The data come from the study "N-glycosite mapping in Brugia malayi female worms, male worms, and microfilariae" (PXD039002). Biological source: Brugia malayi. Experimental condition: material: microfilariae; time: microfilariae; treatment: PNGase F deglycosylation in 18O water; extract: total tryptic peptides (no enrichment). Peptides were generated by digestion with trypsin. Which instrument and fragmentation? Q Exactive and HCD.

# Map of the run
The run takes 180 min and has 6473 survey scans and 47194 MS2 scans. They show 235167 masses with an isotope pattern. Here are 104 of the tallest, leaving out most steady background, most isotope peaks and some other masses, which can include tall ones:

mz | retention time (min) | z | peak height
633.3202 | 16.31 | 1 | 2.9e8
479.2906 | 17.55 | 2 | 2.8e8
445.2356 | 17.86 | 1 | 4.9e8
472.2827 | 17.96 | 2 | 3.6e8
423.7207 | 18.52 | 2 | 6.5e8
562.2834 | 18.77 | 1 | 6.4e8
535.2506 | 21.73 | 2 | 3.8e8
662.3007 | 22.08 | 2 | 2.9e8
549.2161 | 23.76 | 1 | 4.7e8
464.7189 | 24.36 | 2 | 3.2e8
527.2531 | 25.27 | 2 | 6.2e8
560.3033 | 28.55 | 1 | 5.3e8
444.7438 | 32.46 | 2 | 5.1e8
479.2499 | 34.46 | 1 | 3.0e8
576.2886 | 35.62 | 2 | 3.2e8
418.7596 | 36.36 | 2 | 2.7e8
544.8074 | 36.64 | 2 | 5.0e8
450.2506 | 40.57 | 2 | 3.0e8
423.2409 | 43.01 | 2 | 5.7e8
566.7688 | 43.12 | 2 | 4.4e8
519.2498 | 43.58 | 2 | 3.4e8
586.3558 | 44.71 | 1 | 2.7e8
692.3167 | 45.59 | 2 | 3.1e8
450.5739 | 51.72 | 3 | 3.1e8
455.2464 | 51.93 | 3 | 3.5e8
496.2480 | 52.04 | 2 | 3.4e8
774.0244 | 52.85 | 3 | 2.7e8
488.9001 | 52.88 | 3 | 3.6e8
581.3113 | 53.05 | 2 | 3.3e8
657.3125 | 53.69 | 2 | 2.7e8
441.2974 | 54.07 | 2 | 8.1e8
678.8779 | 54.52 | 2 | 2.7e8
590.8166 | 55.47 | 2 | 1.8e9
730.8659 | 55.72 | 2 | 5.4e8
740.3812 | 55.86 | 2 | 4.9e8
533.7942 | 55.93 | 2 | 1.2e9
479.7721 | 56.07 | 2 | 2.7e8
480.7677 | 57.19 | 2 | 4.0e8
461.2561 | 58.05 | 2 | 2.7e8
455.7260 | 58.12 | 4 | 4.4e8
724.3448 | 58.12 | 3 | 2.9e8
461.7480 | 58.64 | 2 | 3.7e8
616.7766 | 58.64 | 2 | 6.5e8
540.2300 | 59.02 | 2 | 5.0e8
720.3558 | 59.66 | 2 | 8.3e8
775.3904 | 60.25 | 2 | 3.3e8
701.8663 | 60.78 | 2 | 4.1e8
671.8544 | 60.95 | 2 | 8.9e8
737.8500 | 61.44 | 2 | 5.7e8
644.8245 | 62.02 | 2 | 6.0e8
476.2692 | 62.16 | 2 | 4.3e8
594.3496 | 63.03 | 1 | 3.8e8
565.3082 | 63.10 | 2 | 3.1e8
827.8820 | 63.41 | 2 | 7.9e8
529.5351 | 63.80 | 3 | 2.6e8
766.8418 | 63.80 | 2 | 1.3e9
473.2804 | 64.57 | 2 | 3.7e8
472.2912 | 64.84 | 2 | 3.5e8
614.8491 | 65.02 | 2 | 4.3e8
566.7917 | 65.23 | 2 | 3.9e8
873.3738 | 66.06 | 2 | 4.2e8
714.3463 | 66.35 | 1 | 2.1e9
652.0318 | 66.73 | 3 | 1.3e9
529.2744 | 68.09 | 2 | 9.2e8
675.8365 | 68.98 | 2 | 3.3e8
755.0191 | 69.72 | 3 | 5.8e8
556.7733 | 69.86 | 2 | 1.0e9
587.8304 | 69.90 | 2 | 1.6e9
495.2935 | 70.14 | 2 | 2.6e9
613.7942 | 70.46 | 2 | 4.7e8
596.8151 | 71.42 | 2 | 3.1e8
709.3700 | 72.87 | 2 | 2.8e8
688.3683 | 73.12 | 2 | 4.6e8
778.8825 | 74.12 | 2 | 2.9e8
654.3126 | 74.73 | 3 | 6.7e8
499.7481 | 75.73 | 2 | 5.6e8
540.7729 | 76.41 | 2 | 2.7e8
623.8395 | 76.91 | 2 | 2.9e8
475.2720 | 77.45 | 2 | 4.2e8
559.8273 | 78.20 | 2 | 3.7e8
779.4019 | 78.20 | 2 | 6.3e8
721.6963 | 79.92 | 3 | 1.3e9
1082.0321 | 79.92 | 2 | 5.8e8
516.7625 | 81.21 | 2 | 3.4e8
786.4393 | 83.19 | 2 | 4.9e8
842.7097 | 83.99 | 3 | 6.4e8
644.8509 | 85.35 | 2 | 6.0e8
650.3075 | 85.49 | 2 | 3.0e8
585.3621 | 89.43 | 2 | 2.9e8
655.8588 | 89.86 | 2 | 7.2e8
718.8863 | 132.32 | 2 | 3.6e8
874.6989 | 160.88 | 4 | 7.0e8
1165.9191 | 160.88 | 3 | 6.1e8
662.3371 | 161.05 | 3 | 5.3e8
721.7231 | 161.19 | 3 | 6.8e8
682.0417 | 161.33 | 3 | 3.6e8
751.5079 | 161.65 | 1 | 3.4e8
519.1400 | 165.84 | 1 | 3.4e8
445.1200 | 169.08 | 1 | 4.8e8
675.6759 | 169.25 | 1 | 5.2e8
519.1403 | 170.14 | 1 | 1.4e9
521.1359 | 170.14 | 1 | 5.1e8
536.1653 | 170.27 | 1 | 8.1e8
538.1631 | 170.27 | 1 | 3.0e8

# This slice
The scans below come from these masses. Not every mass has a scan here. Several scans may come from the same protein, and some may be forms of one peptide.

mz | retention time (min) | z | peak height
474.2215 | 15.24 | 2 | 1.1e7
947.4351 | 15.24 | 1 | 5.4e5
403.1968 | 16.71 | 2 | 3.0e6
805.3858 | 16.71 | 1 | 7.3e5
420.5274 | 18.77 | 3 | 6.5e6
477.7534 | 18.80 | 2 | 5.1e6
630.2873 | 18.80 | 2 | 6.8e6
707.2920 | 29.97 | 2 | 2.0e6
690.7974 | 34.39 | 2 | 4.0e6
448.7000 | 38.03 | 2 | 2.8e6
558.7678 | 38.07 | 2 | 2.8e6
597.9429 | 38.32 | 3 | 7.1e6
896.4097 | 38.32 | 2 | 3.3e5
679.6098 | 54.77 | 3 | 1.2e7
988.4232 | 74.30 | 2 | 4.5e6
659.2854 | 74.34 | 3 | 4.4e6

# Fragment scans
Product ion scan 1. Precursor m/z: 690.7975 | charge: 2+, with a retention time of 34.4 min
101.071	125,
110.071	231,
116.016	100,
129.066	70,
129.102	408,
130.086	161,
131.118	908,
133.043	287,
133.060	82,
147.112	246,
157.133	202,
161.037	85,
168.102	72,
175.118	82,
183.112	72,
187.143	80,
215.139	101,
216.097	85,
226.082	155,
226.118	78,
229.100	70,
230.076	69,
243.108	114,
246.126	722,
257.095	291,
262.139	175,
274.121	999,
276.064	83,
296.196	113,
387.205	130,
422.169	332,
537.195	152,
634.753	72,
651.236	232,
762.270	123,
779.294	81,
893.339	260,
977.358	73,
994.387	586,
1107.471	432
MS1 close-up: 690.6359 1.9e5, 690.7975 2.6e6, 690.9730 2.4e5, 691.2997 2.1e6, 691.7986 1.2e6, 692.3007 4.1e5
What each peak is: 101.07 -> Imm-Q; 129.10 -> y1-H2O; 130.09 -> y1-NH3; 133.04 -> Imm-C(cam); 147.11 -> y1; 187.14 -> int IT-CO; 215.14 -> int IT; 216.10 -> int TN; 230.08 -> int ND; 243.11 -> int NQ; 246.13 -> a2; 262.14 -> y2; 274.12 -> b2; 276.06 -> int DC[Carbamidomethyl]; 387.21 -> b3; 422.17 -> y3; 537.20 -> y4; 651.24 -> y5; 762.27 -> y6-NH3; 779.29 -> y6; 893.34 -> y7; 977.36 -> y8-NH3; 994.39 -> y8; 1107.47 -> y9
Proposed sequence: LC[Carbamidomethyl]ITNQNDC[Carbamidomethyl]DK [very high]
From: EGF-like domain containing protein (Bma-mup-4, A0A4E9F8X6)

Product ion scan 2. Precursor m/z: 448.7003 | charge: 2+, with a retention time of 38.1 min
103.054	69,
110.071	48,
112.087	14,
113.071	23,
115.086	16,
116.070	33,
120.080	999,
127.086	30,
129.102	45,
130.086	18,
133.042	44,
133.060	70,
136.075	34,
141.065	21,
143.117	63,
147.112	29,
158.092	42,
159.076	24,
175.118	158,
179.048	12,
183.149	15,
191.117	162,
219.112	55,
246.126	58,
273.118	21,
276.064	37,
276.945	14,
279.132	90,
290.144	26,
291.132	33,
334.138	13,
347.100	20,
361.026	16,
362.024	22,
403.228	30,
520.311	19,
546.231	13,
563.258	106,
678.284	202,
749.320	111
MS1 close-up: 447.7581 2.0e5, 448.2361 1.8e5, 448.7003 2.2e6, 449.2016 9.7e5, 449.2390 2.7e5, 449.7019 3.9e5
What each peak is: 112.09 -> Imm-R-NH3; 120.08 -> Imm-F; 133.04 -> Imm-C(cam); 158.09 -> y1-NH3; 175.12 -> y1; 191.12 -> a2; 219.11 -> b2; 273.12 -> y2-NH3; 276.06 -> int DC[Carbamidomethyl]; 290.14 -> y2; 334.14 -> b3; 347.10 -> int ADC[Carbamidomethyl]; 403.23 -> y3; 546.23 -> y4-NH3; 563.26 -> y4; 678.28 -> y5; 749.32 -> y6
Proposed sequence: FADC[Carbamidomethyl]IDR [very high]
From: EGF-like domain containing protein (Bma-mup-4, A0A4E9F8X6)

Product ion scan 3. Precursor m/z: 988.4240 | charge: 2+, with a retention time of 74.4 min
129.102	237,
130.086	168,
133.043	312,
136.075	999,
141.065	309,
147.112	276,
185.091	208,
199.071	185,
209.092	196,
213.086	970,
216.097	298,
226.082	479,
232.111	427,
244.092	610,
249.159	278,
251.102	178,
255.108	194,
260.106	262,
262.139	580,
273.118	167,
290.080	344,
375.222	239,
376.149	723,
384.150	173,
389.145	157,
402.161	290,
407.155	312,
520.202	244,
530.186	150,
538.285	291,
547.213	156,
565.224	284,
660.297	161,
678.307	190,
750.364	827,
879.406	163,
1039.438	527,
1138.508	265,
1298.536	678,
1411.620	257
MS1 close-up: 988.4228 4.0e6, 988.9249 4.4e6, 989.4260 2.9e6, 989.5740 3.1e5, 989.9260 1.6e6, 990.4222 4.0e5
What each peak is: 129.10 -> y1-H2O; 130.09 -> y1-NH3; 133.04 -> Imm-C(cam); 136.08 -> Imm-Y; 141.07 -> b2-H2O; 147.11 -> y1; 185.09 -> int PD-CO; 213.09 -> int PD; 216.10 -> int TN; 226.08 -> int NE-H2O; 232.11 -> int C[Carbamidomethyl]V-CO; 244.09 -> int NE; 255.11 -> b3-H2O; 260.11 -> int C[Carbamidomethyl]V; 262.14 -> y2; 273.12 -> b3; 290.08 -> int C[Carbamidomethyl]E; 375.22 -> y3; 376.15 -> int PDY; 384.15 -> b4-H2O; 389.15 -> int VC[Carbamidomethyl]E; 402.16 -> b4; 407.16 -> int NEY; 538.29 -> y4; 547.21 -> b5-H2O; 565.22 -> b5; 660.30 -> b6-H2O; 678.31 -> b6; 750.36 -> y6; 879.41 -> y7; 1039.44 -> y8; 1138.51 -> y9; 1298.54 -> y10; 1411.62 -> y11
Proposed sequence: GTNEYIC[Carbamidomethyl]VC[Carbamidomethyl]EPDYIDK [very high]
From: EGF-like domain containing protein (Bma-mup-4, A0A4E9F8X6)

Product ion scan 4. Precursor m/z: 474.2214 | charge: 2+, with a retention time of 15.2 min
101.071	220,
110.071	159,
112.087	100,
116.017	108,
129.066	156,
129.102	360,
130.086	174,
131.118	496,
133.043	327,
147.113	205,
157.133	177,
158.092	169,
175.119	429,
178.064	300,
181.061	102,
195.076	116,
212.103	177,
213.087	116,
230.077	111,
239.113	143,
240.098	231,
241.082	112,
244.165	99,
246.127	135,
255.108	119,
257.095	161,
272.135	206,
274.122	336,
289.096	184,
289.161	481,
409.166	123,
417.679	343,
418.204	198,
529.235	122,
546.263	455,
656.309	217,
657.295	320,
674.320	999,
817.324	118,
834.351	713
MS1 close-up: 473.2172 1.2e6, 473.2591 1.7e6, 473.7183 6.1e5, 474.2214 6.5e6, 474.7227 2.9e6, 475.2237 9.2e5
What each peak is: 101.07 -> Imm-Q; 112.09 -> Imm-R-NH3; 133.04 -> Imm-C(cam); 158.09 -> y1-NH3; 175.12 -> y1; 246.13 -> a2; 272.14 -> y2-NH3; 274.12 -> b2; 289.10 -> int C[Carbamidomethyl]Q; 289.16 -> y2; 409.17 -> y6-NH3^2+; 417.68 -> y6^2+; 418.20 -> y3; 529.24 -> y4-NH3; 546.26 -> y4; 656.31 -> y5-H2O; 657.30 -> y5-NH3; 674.32 -> y5; 817.32 -> y6-NH3; 834.35 -> y6
Proposed sequence: IC[Carbamidomethyl]QQENR [very high]
From: EGF-like domain containing protein (Bma-mup-4, A0A4E9F8X6)

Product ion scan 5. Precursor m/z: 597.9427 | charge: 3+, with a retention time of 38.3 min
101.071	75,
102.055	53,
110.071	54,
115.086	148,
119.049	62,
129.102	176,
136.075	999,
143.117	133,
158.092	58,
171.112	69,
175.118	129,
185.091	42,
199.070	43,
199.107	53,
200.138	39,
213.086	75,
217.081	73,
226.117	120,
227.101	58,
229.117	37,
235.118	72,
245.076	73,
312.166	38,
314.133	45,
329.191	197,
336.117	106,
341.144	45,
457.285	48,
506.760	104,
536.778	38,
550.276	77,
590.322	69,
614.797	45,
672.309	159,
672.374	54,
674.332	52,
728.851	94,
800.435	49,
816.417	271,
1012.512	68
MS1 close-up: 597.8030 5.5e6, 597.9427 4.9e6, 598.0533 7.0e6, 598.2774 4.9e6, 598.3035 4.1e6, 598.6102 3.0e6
What each peak is: 101.07 -> Imm-Q; 102.06 -> Imm-E; 136.08 -> Imm-Y; 158.09 -> y1-NH3; 175.12 -> y1; 185.09 -> int SP; 199.07 -> int ES-H2O; 213.09 -> int PD; 217.08 -> int ES; 229.12 -> int ID; 245.08 -> int DE; 312.17 -> y3-NH3; 314.13 -> int ESP; 329.19 -> y3; 336.12 -> b3; 341.14 -> int PDQ; 457.29 -> y4; 506.76 -> y9^2+; 550.28 -> y10^2+; 614.80 -> y11^2+; 672.31 -> y12^2+; 672.37 -> y6; 728.85 -> y13^2+; 800.44 -> y7; 1012.51 -> y9
Proposed sequence: DGYIDESPDQSQKPGR [very high]
From: EGF-like domain containing protein (Bma-mup-4, A0A4E9F8X6)

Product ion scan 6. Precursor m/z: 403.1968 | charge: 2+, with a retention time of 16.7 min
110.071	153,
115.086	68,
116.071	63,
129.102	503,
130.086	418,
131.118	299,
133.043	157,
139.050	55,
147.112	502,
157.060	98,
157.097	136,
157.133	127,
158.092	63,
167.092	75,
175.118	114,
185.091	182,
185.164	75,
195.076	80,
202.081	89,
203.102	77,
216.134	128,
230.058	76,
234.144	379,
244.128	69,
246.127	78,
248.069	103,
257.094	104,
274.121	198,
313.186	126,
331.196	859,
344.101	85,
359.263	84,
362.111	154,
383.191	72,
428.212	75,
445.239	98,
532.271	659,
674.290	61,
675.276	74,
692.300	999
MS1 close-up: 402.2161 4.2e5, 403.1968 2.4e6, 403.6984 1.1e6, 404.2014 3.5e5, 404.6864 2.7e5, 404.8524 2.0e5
What each peak is: 129.10 -> y1-H2O; 130.09 -> y1-NH3; 133.04 -> Imm-C(cam); 147.11 -> y1; 157.10 -> int PS-CO; 185.09 -> int PS; 202.08 -> int SN; 216.13 -> y2-H2O; 230.06 -> int C[Carbamidomethyl]S-H2O; 234.14 -> y2; 246.13 -> a2; 248.07 -> int C[Carbamidomethyl]S; 274.12 -> b2; 313.19 -> y3-H2O; 331.20 -> y3; 344.10 -> int C[Carbamidomethyl]SN-H2O; 362.11 -> int C[Carbamidomethyl]SN; 428.21 -> y4-NH3; 445.24 -> y4; 532.27 -> y5; 674.29 -> y6-H2O; 675.28 -> y6-NH3; 692.30 -> y6
Proposed sequence: IC[Carbamidomethyl]SNPSK [very high]
From: EGF-like domain containing protein (Bma-mup-4, A0A4E9F8X6)

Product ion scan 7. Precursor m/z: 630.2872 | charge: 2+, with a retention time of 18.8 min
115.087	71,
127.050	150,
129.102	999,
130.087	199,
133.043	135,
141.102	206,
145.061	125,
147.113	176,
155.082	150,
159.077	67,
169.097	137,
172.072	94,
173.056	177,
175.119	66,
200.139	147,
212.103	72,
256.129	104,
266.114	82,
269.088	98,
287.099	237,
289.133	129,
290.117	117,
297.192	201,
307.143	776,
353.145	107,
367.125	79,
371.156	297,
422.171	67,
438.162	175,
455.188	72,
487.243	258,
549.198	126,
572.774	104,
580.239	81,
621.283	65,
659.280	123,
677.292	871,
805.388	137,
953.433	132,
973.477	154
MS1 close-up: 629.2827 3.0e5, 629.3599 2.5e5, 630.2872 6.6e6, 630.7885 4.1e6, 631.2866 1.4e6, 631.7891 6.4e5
What each peak is: 129.10 -> y1-H2O; 130.09 -> y1-NH3; 133.04 -> Imm-C(cam); 141.10 -> int PA-CO; 145.06 -> a2; 147.11 -> y1; 155.08 -> int PG; 159.08 -> int GT; 169.10 -> int PA; 172.07 -> int GN; 173.06 -> b2; 200.14 -> int AK; 212.10 -> int NP; 256.13 -> int PGT; 269.09 -> b3-H2O; 287.10 -> b3; 289.13 -> y2-H2O; 290.12 -> y2-NH3; 297.19 -> int PAK; 307.14 -> y2; 367.13 -> b4-NH3; 371.16 -> int PGTD; 422.17 -> y3; 438.16 -> b5-NH3; 455.19 -> b5; 487.24 -> y9^2+; 572.77 -> y11^2+; 580.24 -> y5; 621.28 -> prec-H2O^2+; 659.28 -> y6-H2O; 677.29 -> y6; 805.39 -> y7; 953.43 -> b10; 973.48 -> y9
Proposed sequence: DGNPAKPGTDC[Carbamidomethyl]K [very high]
From: EGF-like domain containing protein (Bma-mup-4, A0A4E9F8X6)

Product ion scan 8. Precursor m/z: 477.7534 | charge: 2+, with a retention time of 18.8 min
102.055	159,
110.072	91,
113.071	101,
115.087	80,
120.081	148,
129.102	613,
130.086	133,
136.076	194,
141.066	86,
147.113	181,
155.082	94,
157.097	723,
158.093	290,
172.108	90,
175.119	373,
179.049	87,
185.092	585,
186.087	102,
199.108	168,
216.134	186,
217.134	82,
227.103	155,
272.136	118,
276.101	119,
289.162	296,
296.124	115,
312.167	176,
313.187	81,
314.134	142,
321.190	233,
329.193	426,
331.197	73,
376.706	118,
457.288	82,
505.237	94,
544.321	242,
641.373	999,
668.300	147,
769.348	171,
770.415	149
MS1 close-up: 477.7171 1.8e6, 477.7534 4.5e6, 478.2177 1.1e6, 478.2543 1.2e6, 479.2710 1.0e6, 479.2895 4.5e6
What each peak is: 102.06 -> Imm-E; 155.08 -> int PG; 157.10 -> a2; 158.09 -> y1-NH3; 175.12 -> y1; 185.09 -> b2; 199.11 -> int PE-CO; 216.13 -> int SK; 227.10 -> int PE; 296.12 -> b3-H2O; 312.17 -> y3-NH3; 313.19 -> int PSK; 314.13 -> b3; 321.19 -> y6^2+; 329.19 -> y3; 376.71 -> y7-H2O^2+; 457.29 -> y4; 544.32 -> y5; 641.37 -> y6; 770.42 -> y7
Proposed sequence: SPEPSKPGR [very high]
From: EGF-like domain containing protein (Bma-mup-4, A0A4E9F8X6)

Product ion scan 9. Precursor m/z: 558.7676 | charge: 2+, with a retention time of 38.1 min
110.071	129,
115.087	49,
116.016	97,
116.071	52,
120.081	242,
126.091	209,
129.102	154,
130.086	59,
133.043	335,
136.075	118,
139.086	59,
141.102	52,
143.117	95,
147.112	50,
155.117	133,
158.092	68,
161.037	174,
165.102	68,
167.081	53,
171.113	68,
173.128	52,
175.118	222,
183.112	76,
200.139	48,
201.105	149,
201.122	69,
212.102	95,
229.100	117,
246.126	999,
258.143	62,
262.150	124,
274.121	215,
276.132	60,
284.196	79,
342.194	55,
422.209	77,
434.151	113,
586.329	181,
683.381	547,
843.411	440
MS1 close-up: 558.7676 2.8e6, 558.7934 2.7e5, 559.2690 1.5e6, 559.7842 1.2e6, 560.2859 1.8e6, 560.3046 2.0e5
What each peak is: 133.04 -> a1; 158.09 -> y1-NH3; 173.13 -> int TV-CO; 175.12 -> y1; 183.11 -> int TV-H2O; 201.12 -> int TV; 212.10 -> int PN; 246.13 -> a2; 274.12 -> b2; 342.19 -> y6^2+; 422.21 -> y7^2+; 434.15 -> b3; 586.33 -> y5; 683.38 -> y6; 843.41 -> y7
Proposed sequence: C[Carbamidomethyl]IC[Carbamidomethyl]PPNTVR [very high]
From: EGF-like domain containing protein (Bma-mup-4, A0A4E9F8X6)

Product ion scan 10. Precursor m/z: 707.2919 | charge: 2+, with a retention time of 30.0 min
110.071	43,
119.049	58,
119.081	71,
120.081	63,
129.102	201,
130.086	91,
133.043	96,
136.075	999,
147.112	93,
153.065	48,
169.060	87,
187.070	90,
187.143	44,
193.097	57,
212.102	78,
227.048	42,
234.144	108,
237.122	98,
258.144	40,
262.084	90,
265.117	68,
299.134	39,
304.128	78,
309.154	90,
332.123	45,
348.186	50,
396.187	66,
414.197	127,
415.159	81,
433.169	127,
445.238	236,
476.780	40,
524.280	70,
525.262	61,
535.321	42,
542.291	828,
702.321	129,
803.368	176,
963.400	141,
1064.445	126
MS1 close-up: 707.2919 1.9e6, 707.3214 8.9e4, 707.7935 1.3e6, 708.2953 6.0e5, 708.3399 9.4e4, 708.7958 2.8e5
What each peak is: 129.10 -> y1-H2O; 130.09 -> y1-NH3; 133.04 -> Imm-C(cam); 136.08 -> Imm-Y; 147.11 -> y1; 169.06 -> b2-H2O; 187.07 -> b2; 212.10 -> int PN; 234.14 -> y2; 237.12 -> int YT-CO; 262.08 -> int TC[Carbamidomethyl]; 265.12 -> int YT; 299.13 -> int PNS; 309.15 -> int PPN; 332.12 -> b3-H2O; 348.19 -> y3; 396.19 -> int PPNS; 433.17 -> b4-H2O; 445.24 -> y4; 524.28 -> y5-H2O; 525.26 -> y5-NH3; 542.29 -> y5; 702.32 -> y6; 803.37 -> y7; 963.40 -> y8; 1064.45 -> y9
Proposed sequence: EGYTC[Carbamidomethyl]TC[Carbamidomethyl]PPNSK [very high]
From: EGF-like domain containing protein (Bma-mup-4, A0A4E9F8X6)

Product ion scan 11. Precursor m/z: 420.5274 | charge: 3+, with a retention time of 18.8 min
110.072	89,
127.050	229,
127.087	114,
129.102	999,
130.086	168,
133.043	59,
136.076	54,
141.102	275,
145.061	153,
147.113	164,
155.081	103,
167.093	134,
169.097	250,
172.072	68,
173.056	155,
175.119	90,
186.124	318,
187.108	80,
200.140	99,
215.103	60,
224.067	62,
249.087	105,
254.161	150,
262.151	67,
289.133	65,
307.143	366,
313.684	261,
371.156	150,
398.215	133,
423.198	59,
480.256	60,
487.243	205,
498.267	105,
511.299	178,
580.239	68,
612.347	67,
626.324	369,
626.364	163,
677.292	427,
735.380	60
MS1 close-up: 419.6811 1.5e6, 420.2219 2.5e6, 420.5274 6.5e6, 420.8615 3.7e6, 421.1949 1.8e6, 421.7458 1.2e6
The same neutral mass as scan 7, at another charge and at about the same time. Shared peaks include that scan's b2, y1, y2, y5, y6 and y9^2+.
What each peak is: 129.10 -> y1-H2O; 130.09 -> y1-NH3; 133.04 -> Imm-C(cam); 145.06 -> a2; 147.11 -> y1; 173.06 -> b2; 289.13 -> y2-H2O; 307.14 -> y2; 371.16 -> int PGTD; 487.24 -> y9^2+; 580.24 -> y5; 677.29 -> y6
Proposed sequence: DGNPAKPGTDC[Carbamidomethyl]K [very high]
From: EGF-like domain containing protein (Bma-mup-4, A0A4E9F8X6)

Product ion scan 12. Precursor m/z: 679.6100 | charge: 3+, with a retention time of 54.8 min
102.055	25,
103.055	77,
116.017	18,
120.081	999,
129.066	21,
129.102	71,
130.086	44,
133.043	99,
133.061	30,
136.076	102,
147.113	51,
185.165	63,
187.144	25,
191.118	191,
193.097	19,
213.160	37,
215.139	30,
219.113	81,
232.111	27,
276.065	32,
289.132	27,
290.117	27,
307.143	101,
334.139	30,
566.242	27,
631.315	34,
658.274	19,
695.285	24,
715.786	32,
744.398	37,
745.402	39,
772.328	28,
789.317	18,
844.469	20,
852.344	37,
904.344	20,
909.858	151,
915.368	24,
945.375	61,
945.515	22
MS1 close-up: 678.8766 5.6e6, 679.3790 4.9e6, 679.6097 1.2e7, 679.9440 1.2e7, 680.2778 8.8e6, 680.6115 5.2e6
What each peak is: 102.06 -> Imm-E; 120.08 -> Imm-F; 129.10 -> y1-H2O; 130.09 -> y1-NH3; 133.04 -> Imm-C(cam); 136.08 -> Imm-Y; 147.11 -> y1; 191.12 -> a2; 219.11 -> b2; 276.07 -> int DC[Carbamidomethyl]; 289.13 -> y2-H2O; 290.12 -> y2-NH3; 307.14 -> y2; 334.14 -> b3; 566.24 -> y4; 658.27 -> y10^2+; 695.29 -> y5; 715.79 -> y11^2+; 772.33 -> y12^2+; 852.34 -> y13^2+; 909.86 -> y14^2+; 915.37 -> y7; 945.38 -> y15^2+
Proposed sequence: FADC[Carbamidomethyl]IDREDGYEC[Carbamidomethyl]VC[Carbamidomethyl]K [very high]
From: EGF-like domain containing protein (Bma-mup-4, A0A4E9F8X6)

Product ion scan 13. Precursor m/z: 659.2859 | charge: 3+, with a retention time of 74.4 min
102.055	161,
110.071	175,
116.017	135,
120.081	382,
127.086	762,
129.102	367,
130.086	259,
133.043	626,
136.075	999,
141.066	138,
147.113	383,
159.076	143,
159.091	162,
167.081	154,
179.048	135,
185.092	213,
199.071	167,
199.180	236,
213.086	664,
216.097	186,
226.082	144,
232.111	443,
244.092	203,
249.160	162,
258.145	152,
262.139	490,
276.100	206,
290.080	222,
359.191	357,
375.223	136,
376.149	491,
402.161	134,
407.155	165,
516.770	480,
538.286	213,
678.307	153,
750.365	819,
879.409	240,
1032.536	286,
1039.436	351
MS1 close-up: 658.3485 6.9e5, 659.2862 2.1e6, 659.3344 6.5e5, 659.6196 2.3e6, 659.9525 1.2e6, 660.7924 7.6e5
The same neutral mass as scan 3, in a different charge state and at about the same time. Shared peaks include that scan's b6, y1, y2, y3, y4, y6, y7 and y8.
What each peak is: 102.06 -> Imm-E; 129.10 -> y1-H2O; 130.09 -> y1-NH3; 133.04 -> Imm-C(cam); 136.08 -> Imm-Y; 141.07 -> b2-H2O; 147.11 -> y1; 159.08 -> b2; 262.14 -> y2; 375.22 -> y3; 376.15 -> int PDY; 402.16 -> b4; 407.16 -> int NEY; 538.29 -> y4; 678.31 -> b6; 750.37 -> y6; 879.41 -> y7; 1039.44 -> y8
Proposed sequence: GTNEYIC[Carbamidomethyl]VC[Carbamidomethyl]EPDYIDK [very high]
From: EGF-like domain containing protein (Bma-mup-4, A0A4E9F8X6)

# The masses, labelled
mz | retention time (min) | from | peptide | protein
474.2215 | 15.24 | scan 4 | IC[Carbamidomethyl]QQENR | Bma-mup-4
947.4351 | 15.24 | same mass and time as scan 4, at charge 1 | IC[Carbamidomethyl]QQENR | Bma-mup-4
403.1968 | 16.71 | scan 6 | IC[Carbamidomethyl]SNPSK | Bma-mup-4
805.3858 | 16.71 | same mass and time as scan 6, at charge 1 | IC[Carbamidomethyl]SNPSK | Bma-mup-4
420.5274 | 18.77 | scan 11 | DGNPAKPGTDC[Carbamidomethyl]K | Bma-mup-4
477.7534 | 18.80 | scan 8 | SPEPSKPGR | Bma-mup-4
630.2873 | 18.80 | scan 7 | DGNPAKPGTDC[Carbamidomethyl]K | Bma-mup-4
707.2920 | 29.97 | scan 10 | EGYTC[Carbamidomethyl]TC[Carbamidomethyl]PPNSK | Bma-mup-4
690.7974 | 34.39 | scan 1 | LC[Carbamidomethyl]ITNQNDC[Carbamidomethyl]DK | Bma-mup-4
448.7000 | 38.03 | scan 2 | FADC[Carbamidomethyl]IDR | Bma-mup-4
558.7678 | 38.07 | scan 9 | C[Carbamidomethyl]IC[Carbamidomethyl]PPNTVR | Bma-mup-4
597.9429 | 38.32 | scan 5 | DGYIDESPDQSQKPGR | Bma-mup-4
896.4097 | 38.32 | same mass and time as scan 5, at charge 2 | DGYIDESPDQSQKPGR | Bma-mup-4
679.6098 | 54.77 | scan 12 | FADC[Carbamidomethyl]IDREDGYEC[Carbamidomethyl]VC[Carbamidomethyl]K | Bma-mup-4
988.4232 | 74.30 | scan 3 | GTNEYIC[Carbamidomethyl]VC[Carbamidomethyl]EPDYIDK | Bma-mup-4
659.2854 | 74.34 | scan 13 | GTNEYIC[Carbamidomethyl]VC[Carbamidomethyl]EPDYIDK | Bma-mup-4

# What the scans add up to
- Scans 1, 2, 3, 4, 5, 6, 7, 8, 9, 10, 11, 12 and 13: 11 peptides of EGF-like domain containing protein (Bma-mup-4, A0A4E9F8X6). These scans cover residues 751-759, 897-912, 1012-1029, 1037-1061, 1067-1073, 1137-1148, 1179-1194 and 1199-1210 of its 1920 residues.